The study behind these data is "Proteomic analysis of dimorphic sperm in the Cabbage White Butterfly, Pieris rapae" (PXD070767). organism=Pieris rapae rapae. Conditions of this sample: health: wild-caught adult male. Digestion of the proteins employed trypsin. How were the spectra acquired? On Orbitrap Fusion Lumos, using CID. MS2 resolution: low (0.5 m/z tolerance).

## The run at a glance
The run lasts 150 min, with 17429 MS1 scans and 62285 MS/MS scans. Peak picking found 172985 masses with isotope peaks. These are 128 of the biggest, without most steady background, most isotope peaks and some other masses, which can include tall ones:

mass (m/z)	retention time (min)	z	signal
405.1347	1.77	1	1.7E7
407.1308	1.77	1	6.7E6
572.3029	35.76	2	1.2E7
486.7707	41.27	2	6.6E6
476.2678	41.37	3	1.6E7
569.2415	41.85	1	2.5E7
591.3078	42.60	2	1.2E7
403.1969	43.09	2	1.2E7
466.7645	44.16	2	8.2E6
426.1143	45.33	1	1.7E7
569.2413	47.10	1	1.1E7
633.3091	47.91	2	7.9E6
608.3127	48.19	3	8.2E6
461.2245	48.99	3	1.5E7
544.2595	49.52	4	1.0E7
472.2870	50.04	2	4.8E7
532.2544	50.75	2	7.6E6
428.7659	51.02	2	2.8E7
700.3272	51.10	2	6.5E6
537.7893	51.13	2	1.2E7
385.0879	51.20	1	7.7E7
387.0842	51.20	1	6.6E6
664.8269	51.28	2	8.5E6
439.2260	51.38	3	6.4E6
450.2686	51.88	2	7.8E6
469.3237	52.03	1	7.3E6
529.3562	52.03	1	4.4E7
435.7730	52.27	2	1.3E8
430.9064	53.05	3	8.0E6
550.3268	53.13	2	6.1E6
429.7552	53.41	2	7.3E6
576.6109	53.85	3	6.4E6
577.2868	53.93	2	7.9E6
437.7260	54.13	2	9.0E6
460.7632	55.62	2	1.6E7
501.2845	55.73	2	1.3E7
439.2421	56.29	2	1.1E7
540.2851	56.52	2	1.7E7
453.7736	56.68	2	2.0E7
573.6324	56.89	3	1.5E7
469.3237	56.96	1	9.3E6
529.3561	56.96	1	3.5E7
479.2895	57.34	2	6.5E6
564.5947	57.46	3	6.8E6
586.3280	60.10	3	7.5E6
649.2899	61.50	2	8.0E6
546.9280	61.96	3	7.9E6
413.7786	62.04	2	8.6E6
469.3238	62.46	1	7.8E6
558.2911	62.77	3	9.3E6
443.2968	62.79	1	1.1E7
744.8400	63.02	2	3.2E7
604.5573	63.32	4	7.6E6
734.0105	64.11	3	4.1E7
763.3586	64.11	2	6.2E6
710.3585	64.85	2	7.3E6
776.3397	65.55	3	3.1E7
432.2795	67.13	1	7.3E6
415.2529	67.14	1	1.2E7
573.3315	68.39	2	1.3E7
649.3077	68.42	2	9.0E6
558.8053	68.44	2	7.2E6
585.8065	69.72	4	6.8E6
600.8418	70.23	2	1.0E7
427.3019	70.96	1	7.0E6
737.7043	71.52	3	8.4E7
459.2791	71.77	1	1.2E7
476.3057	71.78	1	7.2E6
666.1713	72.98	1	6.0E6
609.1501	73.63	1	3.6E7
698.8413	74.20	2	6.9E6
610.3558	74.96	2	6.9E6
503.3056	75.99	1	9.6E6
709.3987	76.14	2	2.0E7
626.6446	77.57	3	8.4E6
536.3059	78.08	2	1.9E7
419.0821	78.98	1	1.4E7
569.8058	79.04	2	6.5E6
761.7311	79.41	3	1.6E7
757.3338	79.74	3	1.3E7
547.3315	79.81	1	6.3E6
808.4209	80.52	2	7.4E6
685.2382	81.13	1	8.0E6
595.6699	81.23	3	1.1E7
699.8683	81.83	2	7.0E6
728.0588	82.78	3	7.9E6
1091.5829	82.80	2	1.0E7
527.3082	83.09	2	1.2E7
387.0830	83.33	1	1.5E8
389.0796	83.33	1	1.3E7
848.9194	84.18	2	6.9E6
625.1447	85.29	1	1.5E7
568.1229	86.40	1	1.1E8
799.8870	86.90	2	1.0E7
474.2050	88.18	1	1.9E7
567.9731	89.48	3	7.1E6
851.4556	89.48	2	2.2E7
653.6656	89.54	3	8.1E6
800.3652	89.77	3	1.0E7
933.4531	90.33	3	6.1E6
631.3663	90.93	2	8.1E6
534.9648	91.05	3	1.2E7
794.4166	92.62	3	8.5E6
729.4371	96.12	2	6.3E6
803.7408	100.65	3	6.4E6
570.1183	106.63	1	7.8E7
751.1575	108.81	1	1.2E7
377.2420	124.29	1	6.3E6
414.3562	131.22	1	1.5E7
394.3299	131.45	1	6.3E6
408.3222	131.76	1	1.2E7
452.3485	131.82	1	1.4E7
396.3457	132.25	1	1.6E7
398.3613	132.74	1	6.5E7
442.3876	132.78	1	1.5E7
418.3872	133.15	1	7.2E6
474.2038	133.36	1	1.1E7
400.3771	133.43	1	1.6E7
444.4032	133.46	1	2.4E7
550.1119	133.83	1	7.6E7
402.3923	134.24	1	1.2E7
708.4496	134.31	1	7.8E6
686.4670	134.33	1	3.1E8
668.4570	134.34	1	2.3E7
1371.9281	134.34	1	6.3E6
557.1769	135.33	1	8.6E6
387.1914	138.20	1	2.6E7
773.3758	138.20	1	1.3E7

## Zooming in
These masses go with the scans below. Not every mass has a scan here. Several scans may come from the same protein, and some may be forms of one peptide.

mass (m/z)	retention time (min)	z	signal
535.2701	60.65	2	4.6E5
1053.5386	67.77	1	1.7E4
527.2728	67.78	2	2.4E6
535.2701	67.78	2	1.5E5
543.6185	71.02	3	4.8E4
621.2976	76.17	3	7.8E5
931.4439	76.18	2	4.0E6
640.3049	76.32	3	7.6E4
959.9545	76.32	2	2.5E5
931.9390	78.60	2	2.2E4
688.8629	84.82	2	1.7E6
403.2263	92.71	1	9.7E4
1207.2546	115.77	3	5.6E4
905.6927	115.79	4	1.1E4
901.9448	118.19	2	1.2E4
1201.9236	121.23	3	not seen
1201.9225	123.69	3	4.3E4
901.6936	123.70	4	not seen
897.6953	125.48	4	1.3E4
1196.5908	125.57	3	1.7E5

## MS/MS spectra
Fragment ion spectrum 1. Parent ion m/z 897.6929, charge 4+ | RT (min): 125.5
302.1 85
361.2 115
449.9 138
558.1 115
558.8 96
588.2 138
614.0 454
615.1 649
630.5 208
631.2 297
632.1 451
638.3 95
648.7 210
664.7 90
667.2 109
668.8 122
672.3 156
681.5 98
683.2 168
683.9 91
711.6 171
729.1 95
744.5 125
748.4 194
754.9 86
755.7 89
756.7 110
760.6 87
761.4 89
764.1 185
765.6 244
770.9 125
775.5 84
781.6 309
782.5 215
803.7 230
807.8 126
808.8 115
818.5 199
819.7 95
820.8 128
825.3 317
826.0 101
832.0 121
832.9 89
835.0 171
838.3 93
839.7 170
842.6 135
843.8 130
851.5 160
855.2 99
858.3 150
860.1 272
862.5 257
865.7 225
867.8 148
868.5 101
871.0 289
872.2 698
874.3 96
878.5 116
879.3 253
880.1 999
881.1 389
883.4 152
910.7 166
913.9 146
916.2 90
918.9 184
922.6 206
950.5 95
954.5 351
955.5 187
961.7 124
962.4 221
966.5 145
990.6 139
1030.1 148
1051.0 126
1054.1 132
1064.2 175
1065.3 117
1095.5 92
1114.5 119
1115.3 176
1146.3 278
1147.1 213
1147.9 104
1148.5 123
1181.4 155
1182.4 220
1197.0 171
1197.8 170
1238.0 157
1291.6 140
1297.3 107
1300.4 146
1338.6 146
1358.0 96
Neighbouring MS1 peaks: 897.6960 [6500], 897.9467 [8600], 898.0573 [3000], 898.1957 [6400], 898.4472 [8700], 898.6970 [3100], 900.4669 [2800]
Best hit: YLC[+57.0215]DMPANVMTPAGLAQEALDVLC[+57.0215]PLGVQVSVR (prob. 80%)
From: Cytosol aminopeptidase (A0A220K8P1, Pieris rapae), if the peptide is right
Peak identities: 361.2 y3, 588.2 y5, 744.5 y7, 954.5 y9, 1114.5 y10, 683.2 b5, 955.5 y9 iso1

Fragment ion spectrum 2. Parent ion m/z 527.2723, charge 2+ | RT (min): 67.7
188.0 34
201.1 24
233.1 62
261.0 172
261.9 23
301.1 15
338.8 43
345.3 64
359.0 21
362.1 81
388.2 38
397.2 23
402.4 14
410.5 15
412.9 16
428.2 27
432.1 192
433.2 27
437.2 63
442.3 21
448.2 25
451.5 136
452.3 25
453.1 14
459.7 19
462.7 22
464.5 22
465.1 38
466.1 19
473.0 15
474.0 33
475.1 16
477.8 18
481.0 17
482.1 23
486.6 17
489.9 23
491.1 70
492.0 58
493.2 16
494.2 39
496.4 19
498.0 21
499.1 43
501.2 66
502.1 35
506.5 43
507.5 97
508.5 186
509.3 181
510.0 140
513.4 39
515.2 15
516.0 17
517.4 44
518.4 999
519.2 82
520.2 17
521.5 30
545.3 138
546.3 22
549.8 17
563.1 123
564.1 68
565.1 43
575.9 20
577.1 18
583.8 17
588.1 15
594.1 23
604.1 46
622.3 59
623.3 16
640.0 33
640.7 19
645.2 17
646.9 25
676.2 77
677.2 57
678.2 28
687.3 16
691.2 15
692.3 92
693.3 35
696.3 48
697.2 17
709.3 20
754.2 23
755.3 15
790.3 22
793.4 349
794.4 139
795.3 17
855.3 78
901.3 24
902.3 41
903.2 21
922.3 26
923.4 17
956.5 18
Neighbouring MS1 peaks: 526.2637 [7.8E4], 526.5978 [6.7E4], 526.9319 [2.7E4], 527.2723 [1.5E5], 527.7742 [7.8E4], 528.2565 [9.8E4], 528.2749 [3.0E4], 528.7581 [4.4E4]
Best hit: METFLSVAR (prob. 99%)
From: Cytosol aminopeptidase (A0A220K8P1, Pieris rapae)
Peak identities: 345.3 y3, 432.1 y4, 545.3 y5, 692.3 y6, 793.4 y7, 261.0 b2, 362.1 b3, 622.3 b5, 491.1 b4-H2O, 604.1 b5-H2O, 790.3 b7-H2O, 233.1 a2, 518.4 precursor-H2O²⁺, 433.2 y4 iso1, 546.3 y5 iso1, 623.3 b5 iso1, 693.3 y6 iso1, 794.4 y7 iso1

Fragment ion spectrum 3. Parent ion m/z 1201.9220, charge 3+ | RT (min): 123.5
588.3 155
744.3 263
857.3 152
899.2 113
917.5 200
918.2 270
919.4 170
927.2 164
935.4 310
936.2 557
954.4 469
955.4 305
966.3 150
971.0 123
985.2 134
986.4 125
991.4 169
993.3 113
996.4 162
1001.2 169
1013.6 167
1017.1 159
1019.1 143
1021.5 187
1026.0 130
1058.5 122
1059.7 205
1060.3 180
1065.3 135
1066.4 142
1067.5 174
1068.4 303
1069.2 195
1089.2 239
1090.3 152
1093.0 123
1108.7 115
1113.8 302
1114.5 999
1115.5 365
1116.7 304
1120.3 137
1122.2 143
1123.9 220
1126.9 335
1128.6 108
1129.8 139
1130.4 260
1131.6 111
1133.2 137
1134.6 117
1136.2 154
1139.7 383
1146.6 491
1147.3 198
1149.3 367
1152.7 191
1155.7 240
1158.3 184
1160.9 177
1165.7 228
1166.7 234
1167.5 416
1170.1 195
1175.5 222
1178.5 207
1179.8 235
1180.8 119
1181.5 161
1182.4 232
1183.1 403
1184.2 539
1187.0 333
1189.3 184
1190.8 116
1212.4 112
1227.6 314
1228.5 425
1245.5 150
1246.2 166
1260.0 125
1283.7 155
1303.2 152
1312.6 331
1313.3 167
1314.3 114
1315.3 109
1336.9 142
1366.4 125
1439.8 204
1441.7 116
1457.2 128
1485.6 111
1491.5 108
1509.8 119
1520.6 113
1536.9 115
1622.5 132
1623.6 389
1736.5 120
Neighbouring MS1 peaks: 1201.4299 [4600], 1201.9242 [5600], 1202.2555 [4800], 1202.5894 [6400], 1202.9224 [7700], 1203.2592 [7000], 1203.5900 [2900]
Best hit: YLC[+57.0215]DMPANVM[+15.9949]TPAGLAQEALDVLC[+57.0215]PLGVQVSVR (prob. 65%); YLC[+57.0215]DM[+15.9949]PANVMTPAGLAQEALDVLC[+57.0215]PLGVQVSVR (prob. 20%)
Localization is not certain.
From: Cytosol aminopeptidase (A0A220K8P1, Pieris rapae)
Peak identities, assuming the first: 588.3 y5, 744.3 y7, 954.4 y9, 1114.5 y10, 1227.6 y11, 1441.7 y13, 1146.6 y22²⁺, 1139.7 b21²⁺, 1245.5 b23²⁺, 1622.5 b30²⁺, 955.4 y9 iso1, 1115.5 y10 iso1

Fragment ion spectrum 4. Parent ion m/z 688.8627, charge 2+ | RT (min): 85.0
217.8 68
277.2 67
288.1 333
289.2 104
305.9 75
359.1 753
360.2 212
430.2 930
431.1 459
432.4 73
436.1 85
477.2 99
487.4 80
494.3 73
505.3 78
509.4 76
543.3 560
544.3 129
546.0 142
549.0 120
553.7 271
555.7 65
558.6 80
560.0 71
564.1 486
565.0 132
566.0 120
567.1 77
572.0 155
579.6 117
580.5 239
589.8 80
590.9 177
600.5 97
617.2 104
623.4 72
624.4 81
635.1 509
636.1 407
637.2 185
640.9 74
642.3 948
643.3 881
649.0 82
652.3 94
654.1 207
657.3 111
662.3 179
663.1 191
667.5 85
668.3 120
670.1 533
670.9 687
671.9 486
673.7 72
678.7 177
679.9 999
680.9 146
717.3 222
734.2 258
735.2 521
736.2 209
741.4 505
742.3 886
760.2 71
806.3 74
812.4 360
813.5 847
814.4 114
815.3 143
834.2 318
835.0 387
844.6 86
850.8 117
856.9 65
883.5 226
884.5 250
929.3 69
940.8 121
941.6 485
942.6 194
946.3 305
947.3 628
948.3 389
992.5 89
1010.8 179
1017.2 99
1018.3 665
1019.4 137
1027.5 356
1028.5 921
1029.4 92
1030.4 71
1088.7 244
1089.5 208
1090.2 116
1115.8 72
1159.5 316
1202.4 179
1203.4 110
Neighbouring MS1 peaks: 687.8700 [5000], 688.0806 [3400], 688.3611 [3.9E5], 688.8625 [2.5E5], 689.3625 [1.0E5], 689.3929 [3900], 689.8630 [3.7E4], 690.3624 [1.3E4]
Best hit: GC[+57.0215]MSGAAVVLAALR as its M+1 isotope (prob. 99%)
From: Cytosol aminopeptidase (A0A220K8P1, Pieris rapae)
Peak identities: 288.1 y2, 359.1 y3, 430.2 y4, 543.3 y5, 642.3 y6, 741.4 y7, 812.4 y8, 883.5 y9, 1027.5 y11, 436.1 b4, 564.1 b6, 635.1 b7, 734.2 b8, 946.3 b10, 624.4 y6-H2O, 505.3 y11-H2O²⁺, 617.2 b7-H2O, 815.3 b9-H2O, 929.3 b10-NH3, 360.2 y3 iso1, 544.3 y5 iso1, 565.0 b6 iso1

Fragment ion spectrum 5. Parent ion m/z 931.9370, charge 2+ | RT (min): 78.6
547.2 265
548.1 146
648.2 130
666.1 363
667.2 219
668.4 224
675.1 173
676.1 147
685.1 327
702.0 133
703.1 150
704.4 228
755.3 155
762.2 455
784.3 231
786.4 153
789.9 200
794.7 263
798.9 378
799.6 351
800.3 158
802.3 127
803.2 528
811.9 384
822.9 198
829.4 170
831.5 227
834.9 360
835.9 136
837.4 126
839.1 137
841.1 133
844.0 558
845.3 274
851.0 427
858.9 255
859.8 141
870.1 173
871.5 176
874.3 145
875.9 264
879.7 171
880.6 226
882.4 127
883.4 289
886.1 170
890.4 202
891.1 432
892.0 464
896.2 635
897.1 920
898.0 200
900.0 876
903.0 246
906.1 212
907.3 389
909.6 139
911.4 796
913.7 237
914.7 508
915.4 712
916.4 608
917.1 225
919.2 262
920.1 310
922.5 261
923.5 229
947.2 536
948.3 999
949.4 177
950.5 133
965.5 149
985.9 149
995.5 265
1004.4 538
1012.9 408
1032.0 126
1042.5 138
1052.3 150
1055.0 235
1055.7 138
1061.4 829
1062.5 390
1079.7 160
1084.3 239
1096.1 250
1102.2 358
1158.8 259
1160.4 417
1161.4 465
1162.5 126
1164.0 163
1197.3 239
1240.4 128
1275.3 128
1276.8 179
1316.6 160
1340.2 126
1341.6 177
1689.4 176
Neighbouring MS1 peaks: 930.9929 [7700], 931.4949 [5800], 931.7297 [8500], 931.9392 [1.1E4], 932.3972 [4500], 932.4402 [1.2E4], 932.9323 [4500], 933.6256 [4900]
Best hit: GEWSSGVVLGESQN[+0.9840]WAR (prob. 80%); GEWSSGVVLGESQ[+0.9840]NWAR (prob. 15%)
Localization is not certain.
From: Cytosol aminopeptidase (A0A220K8P1, Pieris rapae)
Peak identities, assuming the first: 675.1 y5, 762.2 y6, 948.3 y8, 1061.4 y9, 1160.4 y10, 1316.6 y12, 703.1 b7, 802.3 b8, 915.4 b9, 685.1 b7-H2O, 784.3 b8-H2O, 547.2 y4 or b5, 949.4 y8 iso1, 1062.5 y9 iso1

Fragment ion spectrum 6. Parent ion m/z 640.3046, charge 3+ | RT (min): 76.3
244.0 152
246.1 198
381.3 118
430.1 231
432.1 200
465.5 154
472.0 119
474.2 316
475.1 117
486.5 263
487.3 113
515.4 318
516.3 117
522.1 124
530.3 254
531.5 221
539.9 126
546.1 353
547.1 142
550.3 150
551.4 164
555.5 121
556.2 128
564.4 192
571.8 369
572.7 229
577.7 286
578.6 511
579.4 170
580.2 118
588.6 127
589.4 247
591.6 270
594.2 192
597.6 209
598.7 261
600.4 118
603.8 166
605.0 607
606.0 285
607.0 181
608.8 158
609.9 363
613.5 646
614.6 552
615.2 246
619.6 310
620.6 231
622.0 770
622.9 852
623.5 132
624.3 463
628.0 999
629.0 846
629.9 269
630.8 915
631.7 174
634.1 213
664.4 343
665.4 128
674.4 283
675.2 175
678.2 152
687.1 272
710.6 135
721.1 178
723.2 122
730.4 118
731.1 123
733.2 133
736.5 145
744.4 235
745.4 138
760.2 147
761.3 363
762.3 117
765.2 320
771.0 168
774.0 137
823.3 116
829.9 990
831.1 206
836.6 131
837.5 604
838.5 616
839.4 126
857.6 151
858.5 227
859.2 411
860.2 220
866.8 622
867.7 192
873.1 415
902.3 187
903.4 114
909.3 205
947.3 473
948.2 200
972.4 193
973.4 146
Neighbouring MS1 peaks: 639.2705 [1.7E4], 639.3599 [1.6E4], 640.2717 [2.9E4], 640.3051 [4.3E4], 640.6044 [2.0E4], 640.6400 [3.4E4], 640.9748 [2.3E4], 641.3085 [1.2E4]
Best hit: [+57.0215]-GEWSSGVVLGESQNWAR (prob. 75%)
From: Cytosol aminopeptidase (A0A220K8P1, Pieris rapae), if the peptide is right
Peak identities: 246.1 y2, 432.1 y3, 546.1 y4, 674.4 y5, 761.3 y6, 947.3 y8, 474.2 y8²⁺, 838.5 y15²⁺, 244.0 b2, 760.2 b7, 859.2 b8, 972.4 b9, 515.4 b10²⁺, 744.4 b14²⁺, 837.5 b15²⁺, 873.1 b16²⁺, 430.1 b3 or b8²⁺, 547.1 y4 iso1, 762.3 y6 iso1, 860.2 b8 iso1, 948.2 y8 iso1, 973.4 b9 iso1

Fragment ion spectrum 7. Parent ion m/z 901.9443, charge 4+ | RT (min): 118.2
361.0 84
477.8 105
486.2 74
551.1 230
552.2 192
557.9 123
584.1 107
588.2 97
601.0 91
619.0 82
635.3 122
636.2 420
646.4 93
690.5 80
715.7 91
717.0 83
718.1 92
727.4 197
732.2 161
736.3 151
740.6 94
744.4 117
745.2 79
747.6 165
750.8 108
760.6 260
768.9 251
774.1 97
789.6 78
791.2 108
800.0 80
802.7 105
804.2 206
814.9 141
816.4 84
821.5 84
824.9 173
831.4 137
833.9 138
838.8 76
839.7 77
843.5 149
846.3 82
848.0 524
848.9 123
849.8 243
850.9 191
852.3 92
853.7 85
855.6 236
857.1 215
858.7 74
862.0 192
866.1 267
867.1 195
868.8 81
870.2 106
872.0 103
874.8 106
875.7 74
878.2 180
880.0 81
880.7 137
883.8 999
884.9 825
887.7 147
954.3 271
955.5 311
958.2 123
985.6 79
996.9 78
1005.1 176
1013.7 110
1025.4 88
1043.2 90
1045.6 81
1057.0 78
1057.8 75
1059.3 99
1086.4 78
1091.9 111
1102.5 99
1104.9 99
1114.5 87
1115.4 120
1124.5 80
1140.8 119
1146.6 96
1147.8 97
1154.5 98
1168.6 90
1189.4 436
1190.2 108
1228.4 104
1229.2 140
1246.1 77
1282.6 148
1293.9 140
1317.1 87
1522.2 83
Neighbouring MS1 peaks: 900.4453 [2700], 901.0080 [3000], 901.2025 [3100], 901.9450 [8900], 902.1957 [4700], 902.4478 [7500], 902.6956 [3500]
Best hit: YLC[+57.0215]DMPANVM[+15.9949]TPAGLAQEALDVLC[+57.0215]PLGVQVSVR as its M+1 isotope (prob. 40%); YLC[+57.0215]DM[+15.9949]PAN[+0.9840]VMTPAGLAQEALDVLC[+57.0215]PLGVQVSVR (prob. 25%); YLC[+57.0215]DM[+15.9949]PANVMTPAGLAQEALDVLC[+57.0215]PLGVQVSVR as its M+1 isotope (prob. 15%)
From: Cytosol aminopeptidase (A0A220K8P1, Pieris rapae), if the peptide is right
Peak identities, assuming the first: 361.0 y3, 588.2 y5, 857.1 y8, 954.3 y9, 1114.5 y10, 1146.6 y22²⁺, 1189.4 b22²⁺

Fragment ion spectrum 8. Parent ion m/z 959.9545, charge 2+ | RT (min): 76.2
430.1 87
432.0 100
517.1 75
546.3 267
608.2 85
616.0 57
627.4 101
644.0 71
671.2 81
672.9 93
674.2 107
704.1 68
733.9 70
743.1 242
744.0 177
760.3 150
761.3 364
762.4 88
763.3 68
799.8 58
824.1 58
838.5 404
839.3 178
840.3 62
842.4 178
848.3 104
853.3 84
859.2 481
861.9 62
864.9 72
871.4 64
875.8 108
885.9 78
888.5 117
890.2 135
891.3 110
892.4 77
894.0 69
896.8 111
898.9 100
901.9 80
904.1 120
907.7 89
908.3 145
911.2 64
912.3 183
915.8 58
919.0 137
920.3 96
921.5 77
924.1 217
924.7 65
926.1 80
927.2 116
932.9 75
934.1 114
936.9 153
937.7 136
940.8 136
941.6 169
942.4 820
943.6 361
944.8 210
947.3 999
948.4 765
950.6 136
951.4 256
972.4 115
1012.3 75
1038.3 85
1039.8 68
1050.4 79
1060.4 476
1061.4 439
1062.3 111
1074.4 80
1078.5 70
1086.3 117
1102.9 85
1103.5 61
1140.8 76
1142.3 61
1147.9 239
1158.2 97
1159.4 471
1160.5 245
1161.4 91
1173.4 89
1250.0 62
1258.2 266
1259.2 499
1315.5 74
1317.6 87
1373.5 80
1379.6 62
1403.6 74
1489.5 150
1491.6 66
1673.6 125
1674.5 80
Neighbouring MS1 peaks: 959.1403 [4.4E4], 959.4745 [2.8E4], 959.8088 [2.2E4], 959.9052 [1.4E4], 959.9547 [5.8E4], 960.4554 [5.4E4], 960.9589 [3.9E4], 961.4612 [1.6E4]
Best hit: [+57.0215]-GEWSSGVVLGESQNWAR (prob. 75%)
From: Cytosol aminopeptidase (A0A220K8P1, Pieris rapae), if the peptide is right
Peak identities: 432.0 y3, 546.3 y4, 674.2 y5, 761.3 y6, 890.2 y7, 947.3 y8, 1060.4 y9, 1159.4 y10, 1315.5 y12, 1489.5 y14, 838.5 y15²⁺, 430.1 b3, 517.1 b4, 760.3 b7, 859.2 b8, 972.4 b9, 1373.5 b13, 1673.6 b15, 762.4 y6 iso1, 948.4 y8 iso1, 1160.5 y10 iso1, 1674.5 b15 iso1

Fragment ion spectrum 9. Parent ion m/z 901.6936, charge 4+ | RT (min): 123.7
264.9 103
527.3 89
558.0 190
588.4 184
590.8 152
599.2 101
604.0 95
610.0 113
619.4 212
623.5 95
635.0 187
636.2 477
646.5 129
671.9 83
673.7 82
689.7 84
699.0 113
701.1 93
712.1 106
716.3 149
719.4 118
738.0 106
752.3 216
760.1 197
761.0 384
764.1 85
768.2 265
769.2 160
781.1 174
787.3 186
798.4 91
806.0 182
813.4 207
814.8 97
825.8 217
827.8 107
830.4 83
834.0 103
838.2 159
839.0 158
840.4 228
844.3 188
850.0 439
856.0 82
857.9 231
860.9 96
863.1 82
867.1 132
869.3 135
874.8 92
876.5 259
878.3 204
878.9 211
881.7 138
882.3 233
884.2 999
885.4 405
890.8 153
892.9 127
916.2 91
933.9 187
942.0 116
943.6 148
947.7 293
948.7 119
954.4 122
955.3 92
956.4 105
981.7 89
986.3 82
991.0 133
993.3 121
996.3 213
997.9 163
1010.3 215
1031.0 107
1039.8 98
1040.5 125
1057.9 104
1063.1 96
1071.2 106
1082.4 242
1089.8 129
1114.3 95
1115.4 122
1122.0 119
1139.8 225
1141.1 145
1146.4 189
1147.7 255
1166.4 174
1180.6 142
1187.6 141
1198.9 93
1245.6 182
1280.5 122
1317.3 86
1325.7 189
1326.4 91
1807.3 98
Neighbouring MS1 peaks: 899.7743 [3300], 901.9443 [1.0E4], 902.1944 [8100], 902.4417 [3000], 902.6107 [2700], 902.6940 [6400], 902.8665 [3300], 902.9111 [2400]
Best hit: YLC[+57.0215]DM[+15.9949]PANVMTPAGLAQEALDVLC[+57.0215]PLGVQVSVR (prob. 65%); YLC[+57.0215]DMPANVM[+15.9949]TPAGLAQEALDVLC[+57.0215]PLGVQVSVR (prob. 20%)
Localization is not certain.
From: Cytosol aminopeptidase (A0A220K8P1, Pieris rapae)
Peak identities, assuming the first: 588.4 y5, 954.4 y9, 558.0 y10²⁺, 878.3 y16²⁺, 942.0 y17²⁺, 867.1 b7, 1139.8 b21²⁺, 1245.6 b23²⁺, 1325.7 b24²⁺, 955.3 y9 iso1

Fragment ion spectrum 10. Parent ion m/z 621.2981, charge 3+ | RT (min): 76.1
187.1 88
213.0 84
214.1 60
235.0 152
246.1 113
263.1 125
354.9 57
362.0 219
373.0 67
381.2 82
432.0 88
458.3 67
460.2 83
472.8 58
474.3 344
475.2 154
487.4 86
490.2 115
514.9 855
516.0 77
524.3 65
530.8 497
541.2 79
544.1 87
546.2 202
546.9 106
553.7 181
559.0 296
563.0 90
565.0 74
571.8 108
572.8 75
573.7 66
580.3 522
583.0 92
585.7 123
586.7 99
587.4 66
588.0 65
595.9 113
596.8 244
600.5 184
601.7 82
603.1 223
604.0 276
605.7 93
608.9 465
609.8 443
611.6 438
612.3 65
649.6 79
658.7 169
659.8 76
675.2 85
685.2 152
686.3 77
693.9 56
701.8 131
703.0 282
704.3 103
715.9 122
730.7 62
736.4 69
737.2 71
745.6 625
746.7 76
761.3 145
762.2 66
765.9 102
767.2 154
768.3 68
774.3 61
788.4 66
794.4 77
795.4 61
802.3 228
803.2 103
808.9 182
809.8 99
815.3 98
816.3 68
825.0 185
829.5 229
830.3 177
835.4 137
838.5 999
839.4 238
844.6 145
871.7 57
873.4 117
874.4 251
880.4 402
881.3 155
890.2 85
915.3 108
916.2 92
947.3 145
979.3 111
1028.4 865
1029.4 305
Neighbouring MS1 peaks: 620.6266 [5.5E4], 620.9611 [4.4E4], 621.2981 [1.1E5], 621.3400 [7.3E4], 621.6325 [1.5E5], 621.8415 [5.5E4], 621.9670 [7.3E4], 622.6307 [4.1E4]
Best hit: GEWSSGVVLGESQNWAR (prob. 99%)
From: Cytosol aminopeptidase (A0A220K8P1, Pieris rapae)
Peak identities: 246.1 y2, 432.0 y3, 546.2 y4, 761.3 y6, 890.2 y7, 947.3 y8, 474.3 y8²⁺, 530.8 y9²⁺, 580.3 y10²⁺, 701.8 y13²⁺, 745.6 y14²⁺, 838.5 y15²⁺, 373.0 b3, 460.2 b4, 604.0 b6, 802.3 b8, 915.3 b9, 458.3 b9²⁺, 715.9 b14²⁺, 808.9 b15²⁺, 354.9 b3-H2O, 685.2 b7-H2O, 187.1 b2 or b3²⁺, 658.7 b13²⁺ or y12²⁺, 686.3 b7-H2O iso1, 762.2 y6 iso1, 803.2 b8 iso1

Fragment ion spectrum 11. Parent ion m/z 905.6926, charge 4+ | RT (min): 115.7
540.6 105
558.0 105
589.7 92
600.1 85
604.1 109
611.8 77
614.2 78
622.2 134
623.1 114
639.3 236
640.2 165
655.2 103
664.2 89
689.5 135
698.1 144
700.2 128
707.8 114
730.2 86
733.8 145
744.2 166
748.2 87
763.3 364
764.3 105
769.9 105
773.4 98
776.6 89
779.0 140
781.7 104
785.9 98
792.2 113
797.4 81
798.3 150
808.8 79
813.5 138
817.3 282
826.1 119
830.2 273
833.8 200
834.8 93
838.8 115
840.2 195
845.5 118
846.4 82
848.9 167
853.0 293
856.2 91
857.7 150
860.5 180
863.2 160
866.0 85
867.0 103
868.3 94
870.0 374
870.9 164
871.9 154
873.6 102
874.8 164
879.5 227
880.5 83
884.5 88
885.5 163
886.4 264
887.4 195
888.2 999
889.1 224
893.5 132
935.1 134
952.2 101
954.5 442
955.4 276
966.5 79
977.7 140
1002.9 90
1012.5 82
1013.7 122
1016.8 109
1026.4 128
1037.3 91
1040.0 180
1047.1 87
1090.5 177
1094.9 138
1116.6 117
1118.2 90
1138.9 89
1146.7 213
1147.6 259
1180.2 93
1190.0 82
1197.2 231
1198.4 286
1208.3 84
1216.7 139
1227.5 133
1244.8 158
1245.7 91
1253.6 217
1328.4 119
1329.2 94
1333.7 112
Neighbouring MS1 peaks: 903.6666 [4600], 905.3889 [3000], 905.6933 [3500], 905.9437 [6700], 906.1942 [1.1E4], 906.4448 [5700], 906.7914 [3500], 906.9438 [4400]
Best hit: YLC[+57.0215]DM[+15.9949]PANVM[+15.9949]TPAGLAQEALDVLC[+57.0215]PLGVQVSVR (prob. 90%)
From: Cytosol aminopeptidase (A0A220K8P1, Pieris rapae)
Peak identities: 954.5 y9, 977.7 y18²⁺, 1146.7 y22²⁺, 1147.6 b21²⁺, 1253.6 b23²⁺, 1333.7 b24²⁺, 1197.2 b22²⁺ or y23²⁺, 1227.5 b10 or y11, 955.4 y9 iso1

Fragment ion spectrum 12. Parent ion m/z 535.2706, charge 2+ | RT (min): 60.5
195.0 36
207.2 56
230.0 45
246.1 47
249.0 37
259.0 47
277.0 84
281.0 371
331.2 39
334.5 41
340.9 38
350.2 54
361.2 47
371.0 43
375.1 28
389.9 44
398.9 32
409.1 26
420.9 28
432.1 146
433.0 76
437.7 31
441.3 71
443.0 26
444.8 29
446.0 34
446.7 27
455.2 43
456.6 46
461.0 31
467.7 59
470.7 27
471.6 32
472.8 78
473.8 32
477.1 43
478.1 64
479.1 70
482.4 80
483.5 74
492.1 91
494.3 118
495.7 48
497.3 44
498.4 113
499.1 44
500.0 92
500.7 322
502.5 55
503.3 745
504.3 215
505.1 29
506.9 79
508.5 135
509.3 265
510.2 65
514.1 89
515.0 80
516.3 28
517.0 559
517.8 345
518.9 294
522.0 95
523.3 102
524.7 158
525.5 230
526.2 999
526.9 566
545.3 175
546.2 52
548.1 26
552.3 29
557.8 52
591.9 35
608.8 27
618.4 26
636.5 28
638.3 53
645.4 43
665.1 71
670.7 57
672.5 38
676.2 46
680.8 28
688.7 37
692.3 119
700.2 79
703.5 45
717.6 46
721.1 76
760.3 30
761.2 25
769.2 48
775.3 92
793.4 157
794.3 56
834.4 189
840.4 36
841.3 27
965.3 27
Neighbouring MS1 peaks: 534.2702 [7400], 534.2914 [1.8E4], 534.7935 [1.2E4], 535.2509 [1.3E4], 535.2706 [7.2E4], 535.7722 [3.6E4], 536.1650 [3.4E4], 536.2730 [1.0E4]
Relative to scan 2, the neutral mass is about 16.00 Da heavier. Shared peaks include scan 2's y4, y5, y6 and y7. Shifted by that mass: scan 2's b2 to 277.0, b5 to 638.3.
Best hit: M[+15.9949]ETFLSVAR (prob. 90%)
From: Cytosol aminopeptidase (A0A220K8P1, Pieris rapae)
Peak identities: 246.1 y2, 432.1 y4, 545.3 y5, 692.3 y6, 793.4 y7, 277.0 b2, 638.3 b5, 775.3 y7-H2O, 259.0 b2-H2O, 249.0 a2, 526.2 precursor-H2O²⁺, 546.2 y5 iso1, 794.3 y7 iso1

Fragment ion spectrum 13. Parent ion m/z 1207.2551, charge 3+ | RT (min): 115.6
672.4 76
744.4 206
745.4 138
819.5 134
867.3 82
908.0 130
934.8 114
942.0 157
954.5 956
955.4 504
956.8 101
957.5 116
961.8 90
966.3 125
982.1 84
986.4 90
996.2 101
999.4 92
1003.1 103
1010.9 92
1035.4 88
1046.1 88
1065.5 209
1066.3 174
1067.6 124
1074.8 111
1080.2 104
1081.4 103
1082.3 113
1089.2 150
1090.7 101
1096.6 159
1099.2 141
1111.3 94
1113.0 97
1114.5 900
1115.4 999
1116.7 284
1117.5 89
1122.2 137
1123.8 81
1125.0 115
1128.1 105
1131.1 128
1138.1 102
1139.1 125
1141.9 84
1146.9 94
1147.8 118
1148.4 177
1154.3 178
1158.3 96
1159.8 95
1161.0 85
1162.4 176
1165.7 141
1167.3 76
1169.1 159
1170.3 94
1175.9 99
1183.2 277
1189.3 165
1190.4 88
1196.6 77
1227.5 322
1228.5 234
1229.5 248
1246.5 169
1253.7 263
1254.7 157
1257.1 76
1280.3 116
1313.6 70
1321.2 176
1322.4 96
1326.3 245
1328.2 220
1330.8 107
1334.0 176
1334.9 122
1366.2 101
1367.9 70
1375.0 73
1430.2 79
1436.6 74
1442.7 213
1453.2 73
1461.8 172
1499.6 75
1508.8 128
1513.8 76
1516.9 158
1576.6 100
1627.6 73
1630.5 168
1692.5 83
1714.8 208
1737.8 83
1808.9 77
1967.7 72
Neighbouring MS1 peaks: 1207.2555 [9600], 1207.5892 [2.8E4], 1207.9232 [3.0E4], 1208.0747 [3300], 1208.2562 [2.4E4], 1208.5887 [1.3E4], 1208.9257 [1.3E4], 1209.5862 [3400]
Best hit: YLC[+57.0215]DM[+15.9949]PANVM[+15.9949]TPAGLAQEALDVLC[+57.0215]PLGVQVSVR (prob. 90%)
From: Cytosol aminopeptidase (A0A220K8P1, Pieris rapae)
Peak identities: 744.4 y7, 954.5 y9, 1114.5 y10, 942.0 y17²⁺, 867.3 b7, 1080.2 b9, 1328.2 b11, 1253.7 b23²⁺, 1516.9 b28²⁺, 1227.5 y11 or b10, 1737.8 b16 or y16-NH3, 955.4 y9 iso1

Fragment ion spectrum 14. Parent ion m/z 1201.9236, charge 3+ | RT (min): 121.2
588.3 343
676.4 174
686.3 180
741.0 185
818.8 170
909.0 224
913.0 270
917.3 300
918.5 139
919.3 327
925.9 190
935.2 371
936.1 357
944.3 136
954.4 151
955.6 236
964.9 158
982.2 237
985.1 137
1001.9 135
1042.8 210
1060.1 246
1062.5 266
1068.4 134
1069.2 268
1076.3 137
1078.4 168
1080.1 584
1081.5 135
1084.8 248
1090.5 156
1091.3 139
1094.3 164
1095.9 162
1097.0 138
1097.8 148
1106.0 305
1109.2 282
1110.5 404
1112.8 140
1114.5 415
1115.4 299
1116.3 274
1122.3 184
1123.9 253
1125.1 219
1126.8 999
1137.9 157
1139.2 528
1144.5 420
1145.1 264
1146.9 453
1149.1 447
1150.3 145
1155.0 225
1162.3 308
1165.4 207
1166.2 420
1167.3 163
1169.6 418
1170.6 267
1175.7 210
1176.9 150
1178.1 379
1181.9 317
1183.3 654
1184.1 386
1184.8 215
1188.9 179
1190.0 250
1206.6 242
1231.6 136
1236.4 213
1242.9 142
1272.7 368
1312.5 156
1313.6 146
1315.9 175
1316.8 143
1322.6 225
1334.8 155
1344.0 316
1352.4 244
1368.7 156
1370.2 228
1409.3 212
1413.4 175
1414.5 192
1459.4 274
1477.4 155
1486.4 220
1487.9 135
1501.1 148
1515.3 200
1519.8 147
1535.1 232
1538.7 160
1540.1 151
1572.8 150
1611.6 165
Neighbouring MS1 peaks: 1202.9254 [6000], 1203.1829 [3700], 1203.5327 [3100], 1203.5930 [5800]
Best hit: YLC[+57.0215]DM[+15.9949]PANVMTPAGLAQEALDVLC[+57.0215]PLGVQVSVR (prob. 40%); YLC[+57.0215]DMPANVM[+15.9949]TPAGLAQEALDVLC[+57.0215]PLGVQVSVR (prob. 20%)
Localization is not certain.
From: Cytosol aminopeptidase (A0A220K8P1, Pieris rapae), if the peptide is right
Peak identities, assuming the first: 588.3 y5, 954.4 y9, 1114.5 y10, 1146.9 y22²⁺, 1139.2 b21²⁺, 1459.4 b27²⁺, 1572.8 b29²⁺, 1062.5 y20²⁺ or b9-H2O, 1312.5 b11 or y25²⁺, 1115.4 y10 iso1

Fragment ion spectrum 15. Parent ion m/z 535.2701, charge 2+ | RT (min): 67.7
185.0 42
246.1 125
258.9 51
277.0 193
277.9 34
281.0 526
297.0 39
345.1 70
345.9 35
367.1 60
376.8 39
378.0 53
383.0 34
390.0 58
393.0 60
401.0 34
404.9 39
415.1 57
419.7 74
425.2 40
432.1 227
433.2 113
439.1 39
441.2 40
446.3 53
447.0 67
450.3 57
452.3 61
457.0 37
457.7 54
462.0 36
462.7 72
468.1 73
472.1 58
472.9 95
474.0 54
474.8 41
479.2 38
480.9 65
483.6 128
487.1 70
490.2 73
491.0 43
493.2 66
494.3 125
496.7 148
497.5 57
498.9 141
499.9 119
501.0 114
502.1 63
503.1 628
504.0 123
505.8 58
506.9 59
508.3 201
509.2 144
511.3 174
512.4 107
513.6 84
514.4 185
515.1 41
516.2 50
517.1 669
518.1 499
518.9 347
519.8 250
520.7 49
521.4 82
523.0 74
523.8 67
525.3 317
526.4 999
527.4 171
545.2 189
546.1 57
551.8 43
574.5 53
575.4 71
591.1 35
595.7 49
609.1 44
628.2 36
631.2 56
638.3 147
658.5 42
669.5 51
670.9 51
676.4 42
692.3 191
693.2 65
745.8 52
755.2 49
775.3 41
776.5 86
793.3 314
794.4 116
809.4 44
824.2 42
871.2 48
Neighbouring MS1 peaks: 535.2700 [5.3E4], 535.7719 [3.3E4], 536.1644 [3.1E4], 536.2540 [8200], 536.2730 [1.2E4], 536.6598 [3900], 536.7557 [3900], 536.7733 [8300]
Same precursor as scan 12, but 7 min later. Shared peaks include that scan's b2, b5, y2, y4, y5, y6 and y7.
Best hit: M[+15.9949]ETFLSVAR (prob. 99%)
From: Cytosol aminopeptidase (A0A220K8P1, Pieris rapae)
Peak identities: 246.1 y2, 345.1 y3, 432.1 y4, 545.2 y5, 692.3 y6, 793.3 y7, 277.0 b2, 378.0 b3, 638.3 b5, 824.2 b7, 415.1 y4-NH3, 526.4 precursor-H2O²⁺, 546.1 y5 iso1, 693.2 y6 iso1, 794.4 y7 iso1

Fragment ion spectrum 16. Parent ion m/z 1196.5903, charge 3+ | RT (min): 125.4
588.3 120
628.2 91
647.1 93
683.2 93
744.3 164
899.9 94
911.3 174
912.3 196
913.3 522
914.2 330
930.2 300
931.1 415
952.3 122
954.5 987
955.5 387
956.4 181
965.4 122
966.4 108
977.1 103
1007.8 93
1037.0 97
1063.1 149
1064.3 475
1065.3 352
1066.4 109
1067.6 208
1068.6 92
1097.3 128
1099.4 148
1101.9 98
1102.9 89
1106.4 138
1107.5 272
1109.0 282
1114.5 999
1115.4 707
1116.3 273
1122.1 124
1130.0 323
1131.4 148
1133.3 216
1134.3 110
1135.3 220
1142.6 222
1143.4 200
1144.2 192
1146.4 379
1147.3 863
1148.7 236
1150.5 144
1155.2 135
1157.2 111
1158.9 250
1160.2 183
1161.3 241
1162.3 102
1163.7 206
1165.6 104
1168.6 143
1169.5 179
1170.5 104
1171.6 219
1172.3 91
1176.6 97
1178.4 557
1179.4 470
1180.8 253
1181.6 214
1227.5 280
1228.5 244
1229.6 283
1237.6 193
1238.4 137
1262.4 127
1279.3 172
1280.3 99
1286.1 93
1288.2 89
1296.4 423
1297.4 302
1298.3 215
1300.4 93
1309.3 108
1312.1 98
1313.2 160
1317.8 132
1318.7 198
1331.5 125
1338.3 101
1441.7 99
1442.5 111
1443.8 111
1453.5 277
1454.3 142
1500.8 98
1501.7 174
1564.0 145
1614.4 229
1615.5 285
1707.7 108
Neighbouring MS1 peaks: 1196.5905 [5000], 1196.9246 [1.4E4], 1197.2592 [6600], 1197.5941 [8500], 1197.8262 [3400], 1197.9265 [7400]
Relative to scan 11, this peptide measures about 31.99 Da lighter. Recurring here: scan 11's y9 and y22²⁺. Shifted by that mass, divided by the ion's charge: that scan's b21²⁺ to 1131.4, b23²⁺ to 1237.6, b24²⁺ to 1317.8.
Best hit: YLC[+57.0215]DMPANVMTPAGLAQEALDVLC[+57.0215]PLGVQVSVR (prob. 90%)
From: Cytosol aminopeptidase (A0A220K8P1, Pieris rapae)
Peak identities: 588.3 y5, 744.3 y7, 954.5 y9, 1114.5 y10, 1227.5 y11, 1441.7 y13, 1146.4 y22²⁺, 1312.1 y25²⁺, 1453.5 y28²⁺, 683.2 b5, 1064.3 b9, 1296.4 b11, 1131.4 b21²⁺, 1237.6 b23²⁺, 1317.8 b24²⁺, 1500.8 b28²⁺, 1614.4 b30²⁺, 1279.3 b11-NH3, 955.5 y9 iso1, 1065.3 b9 iso1, 1115.4 y10 iso1, 1228.5 y11 iso1, 1280.3 b11-NH3 iso1, 1297.4 b11 iso1

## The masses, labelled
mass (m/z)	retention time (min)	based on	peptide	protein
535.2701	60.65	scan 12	M[+15.9949]ETFLSVAR	Cytosol aminopeptidase (A0A220K8P1)
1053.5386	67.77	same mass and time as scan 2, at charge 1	METFLSVAR	Cytosol aminopeptidase (A0A220K8P1)
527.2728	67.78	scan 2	METFLSVAR	Cytosol aminopeptidase (A0A220K8P1)
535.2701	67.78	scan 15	M[+15.9949]ETFLSVAR	Cytosol aminopeptidase (A0A220K8P1)
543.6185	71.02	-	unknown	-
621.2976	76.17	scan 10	GEWSSGVVLGESQNWAR	Cytosol aminopeptidase (A0A220K8P1)
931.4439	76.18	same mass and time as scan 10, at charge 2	GEWSSGVVLGESQNWAR	Cytosol aminopeptidase (A0A220K8P1)
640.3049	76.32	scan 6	[+57.0215]-GEWSSGVVLGESQNWAR (uncertain)	Cytosol aminopeptidase (A0A220K8P1), if the peptide is right
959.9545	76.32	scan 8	[+57.0215]-GEWSSGVVLGESQNWAR (uncertain)	Cytosol aminopeptidase (A0A220K8P1), if the peptide is right
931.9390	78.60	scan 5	GEWSSGVVLGESQN[+0.9840]WAR (site uncertain)	Cytosol aminopeptidase (A0A220K8P1)
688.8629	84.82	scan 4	GC[+57.0215]MSGAAVVLAALR as its M+1 isotope	Cytosol aminopeptidase (A0A220K8P1)
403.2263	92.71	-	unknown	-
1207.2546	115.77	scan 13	YLC[+57.0215]DM[+15.9949]PANVM[+15.9949]TPAGLAQEALDVLC[+57.0215]PLGVQVSVR	Cytosol aminopeptidase (A0A220K8P1)
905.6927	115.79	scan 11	YLC[+57.0215]DM[+15.9949]PANVM[+15.9949]TPAGLAQEALDVLC[+57.0215]PLGVQVSVR	Cytosol aminopeptidase (A0A220K8P1)
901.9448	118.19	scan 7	YLC[+57.0215]DMPANVM[+15.9949]TPAGLAQEALDVLC[+57.0215]PLGVQVSVR as its M+1 isotope (only a guess)	Cytosol aminopeptidase (A0A220K8P1), if the peptide is right
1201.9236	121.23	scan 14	YLC[+57.0215]DM[+15.9949]PANVMTPAGLAQEALDVLC[+57.0215]PLGVQVSVR (only a guess)	Cytosol aminopeptidase (A0A220K8P1), if the peptide is right
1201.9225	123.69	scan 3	YLC[+57.0215]DMPANVM[+15.9949]TPAGLAQEALDVLC[+57.0215]PLGVQVSVR (site uncertain)	Cytosol aminopeptidase (A0A220K8P1)
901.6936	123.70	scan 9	YLC[+57.0215]DM[+15.9949]PANVMTPAGLAQEALDVLC[+57.0215]PLGVQVSVR (site uncertain)	Cytosol aminopeptidase (A0A220K8P1)
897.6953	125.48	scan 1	YLC[+57.0215]DMPANVMTPAGLAQEALDVLC[+57.0215]PLGVQVSVR (uncertain)	Cytosol aminopeptidase (A0A220K8P1), if the peptide is right
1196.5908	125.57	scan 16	YLC[+57.0215]DMPANVMTPAGLAQEALDVLC[+57.0215]PLGVQVSVR	Cytosol aminopeptidase (A0A220K8P1)

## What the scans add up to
- Scans 2, 3, 4, 5, 9, 10, 11, 12, 13, 15 and 16: 4 peptides of Cytosol aminopeptidase (A0A220K8P1, Pieris rapae). These scans cover residues 115-164, 174-182 and 233-246 of its 455 residues. Scans 1, 6, 7, 8 and 14 may belong here too.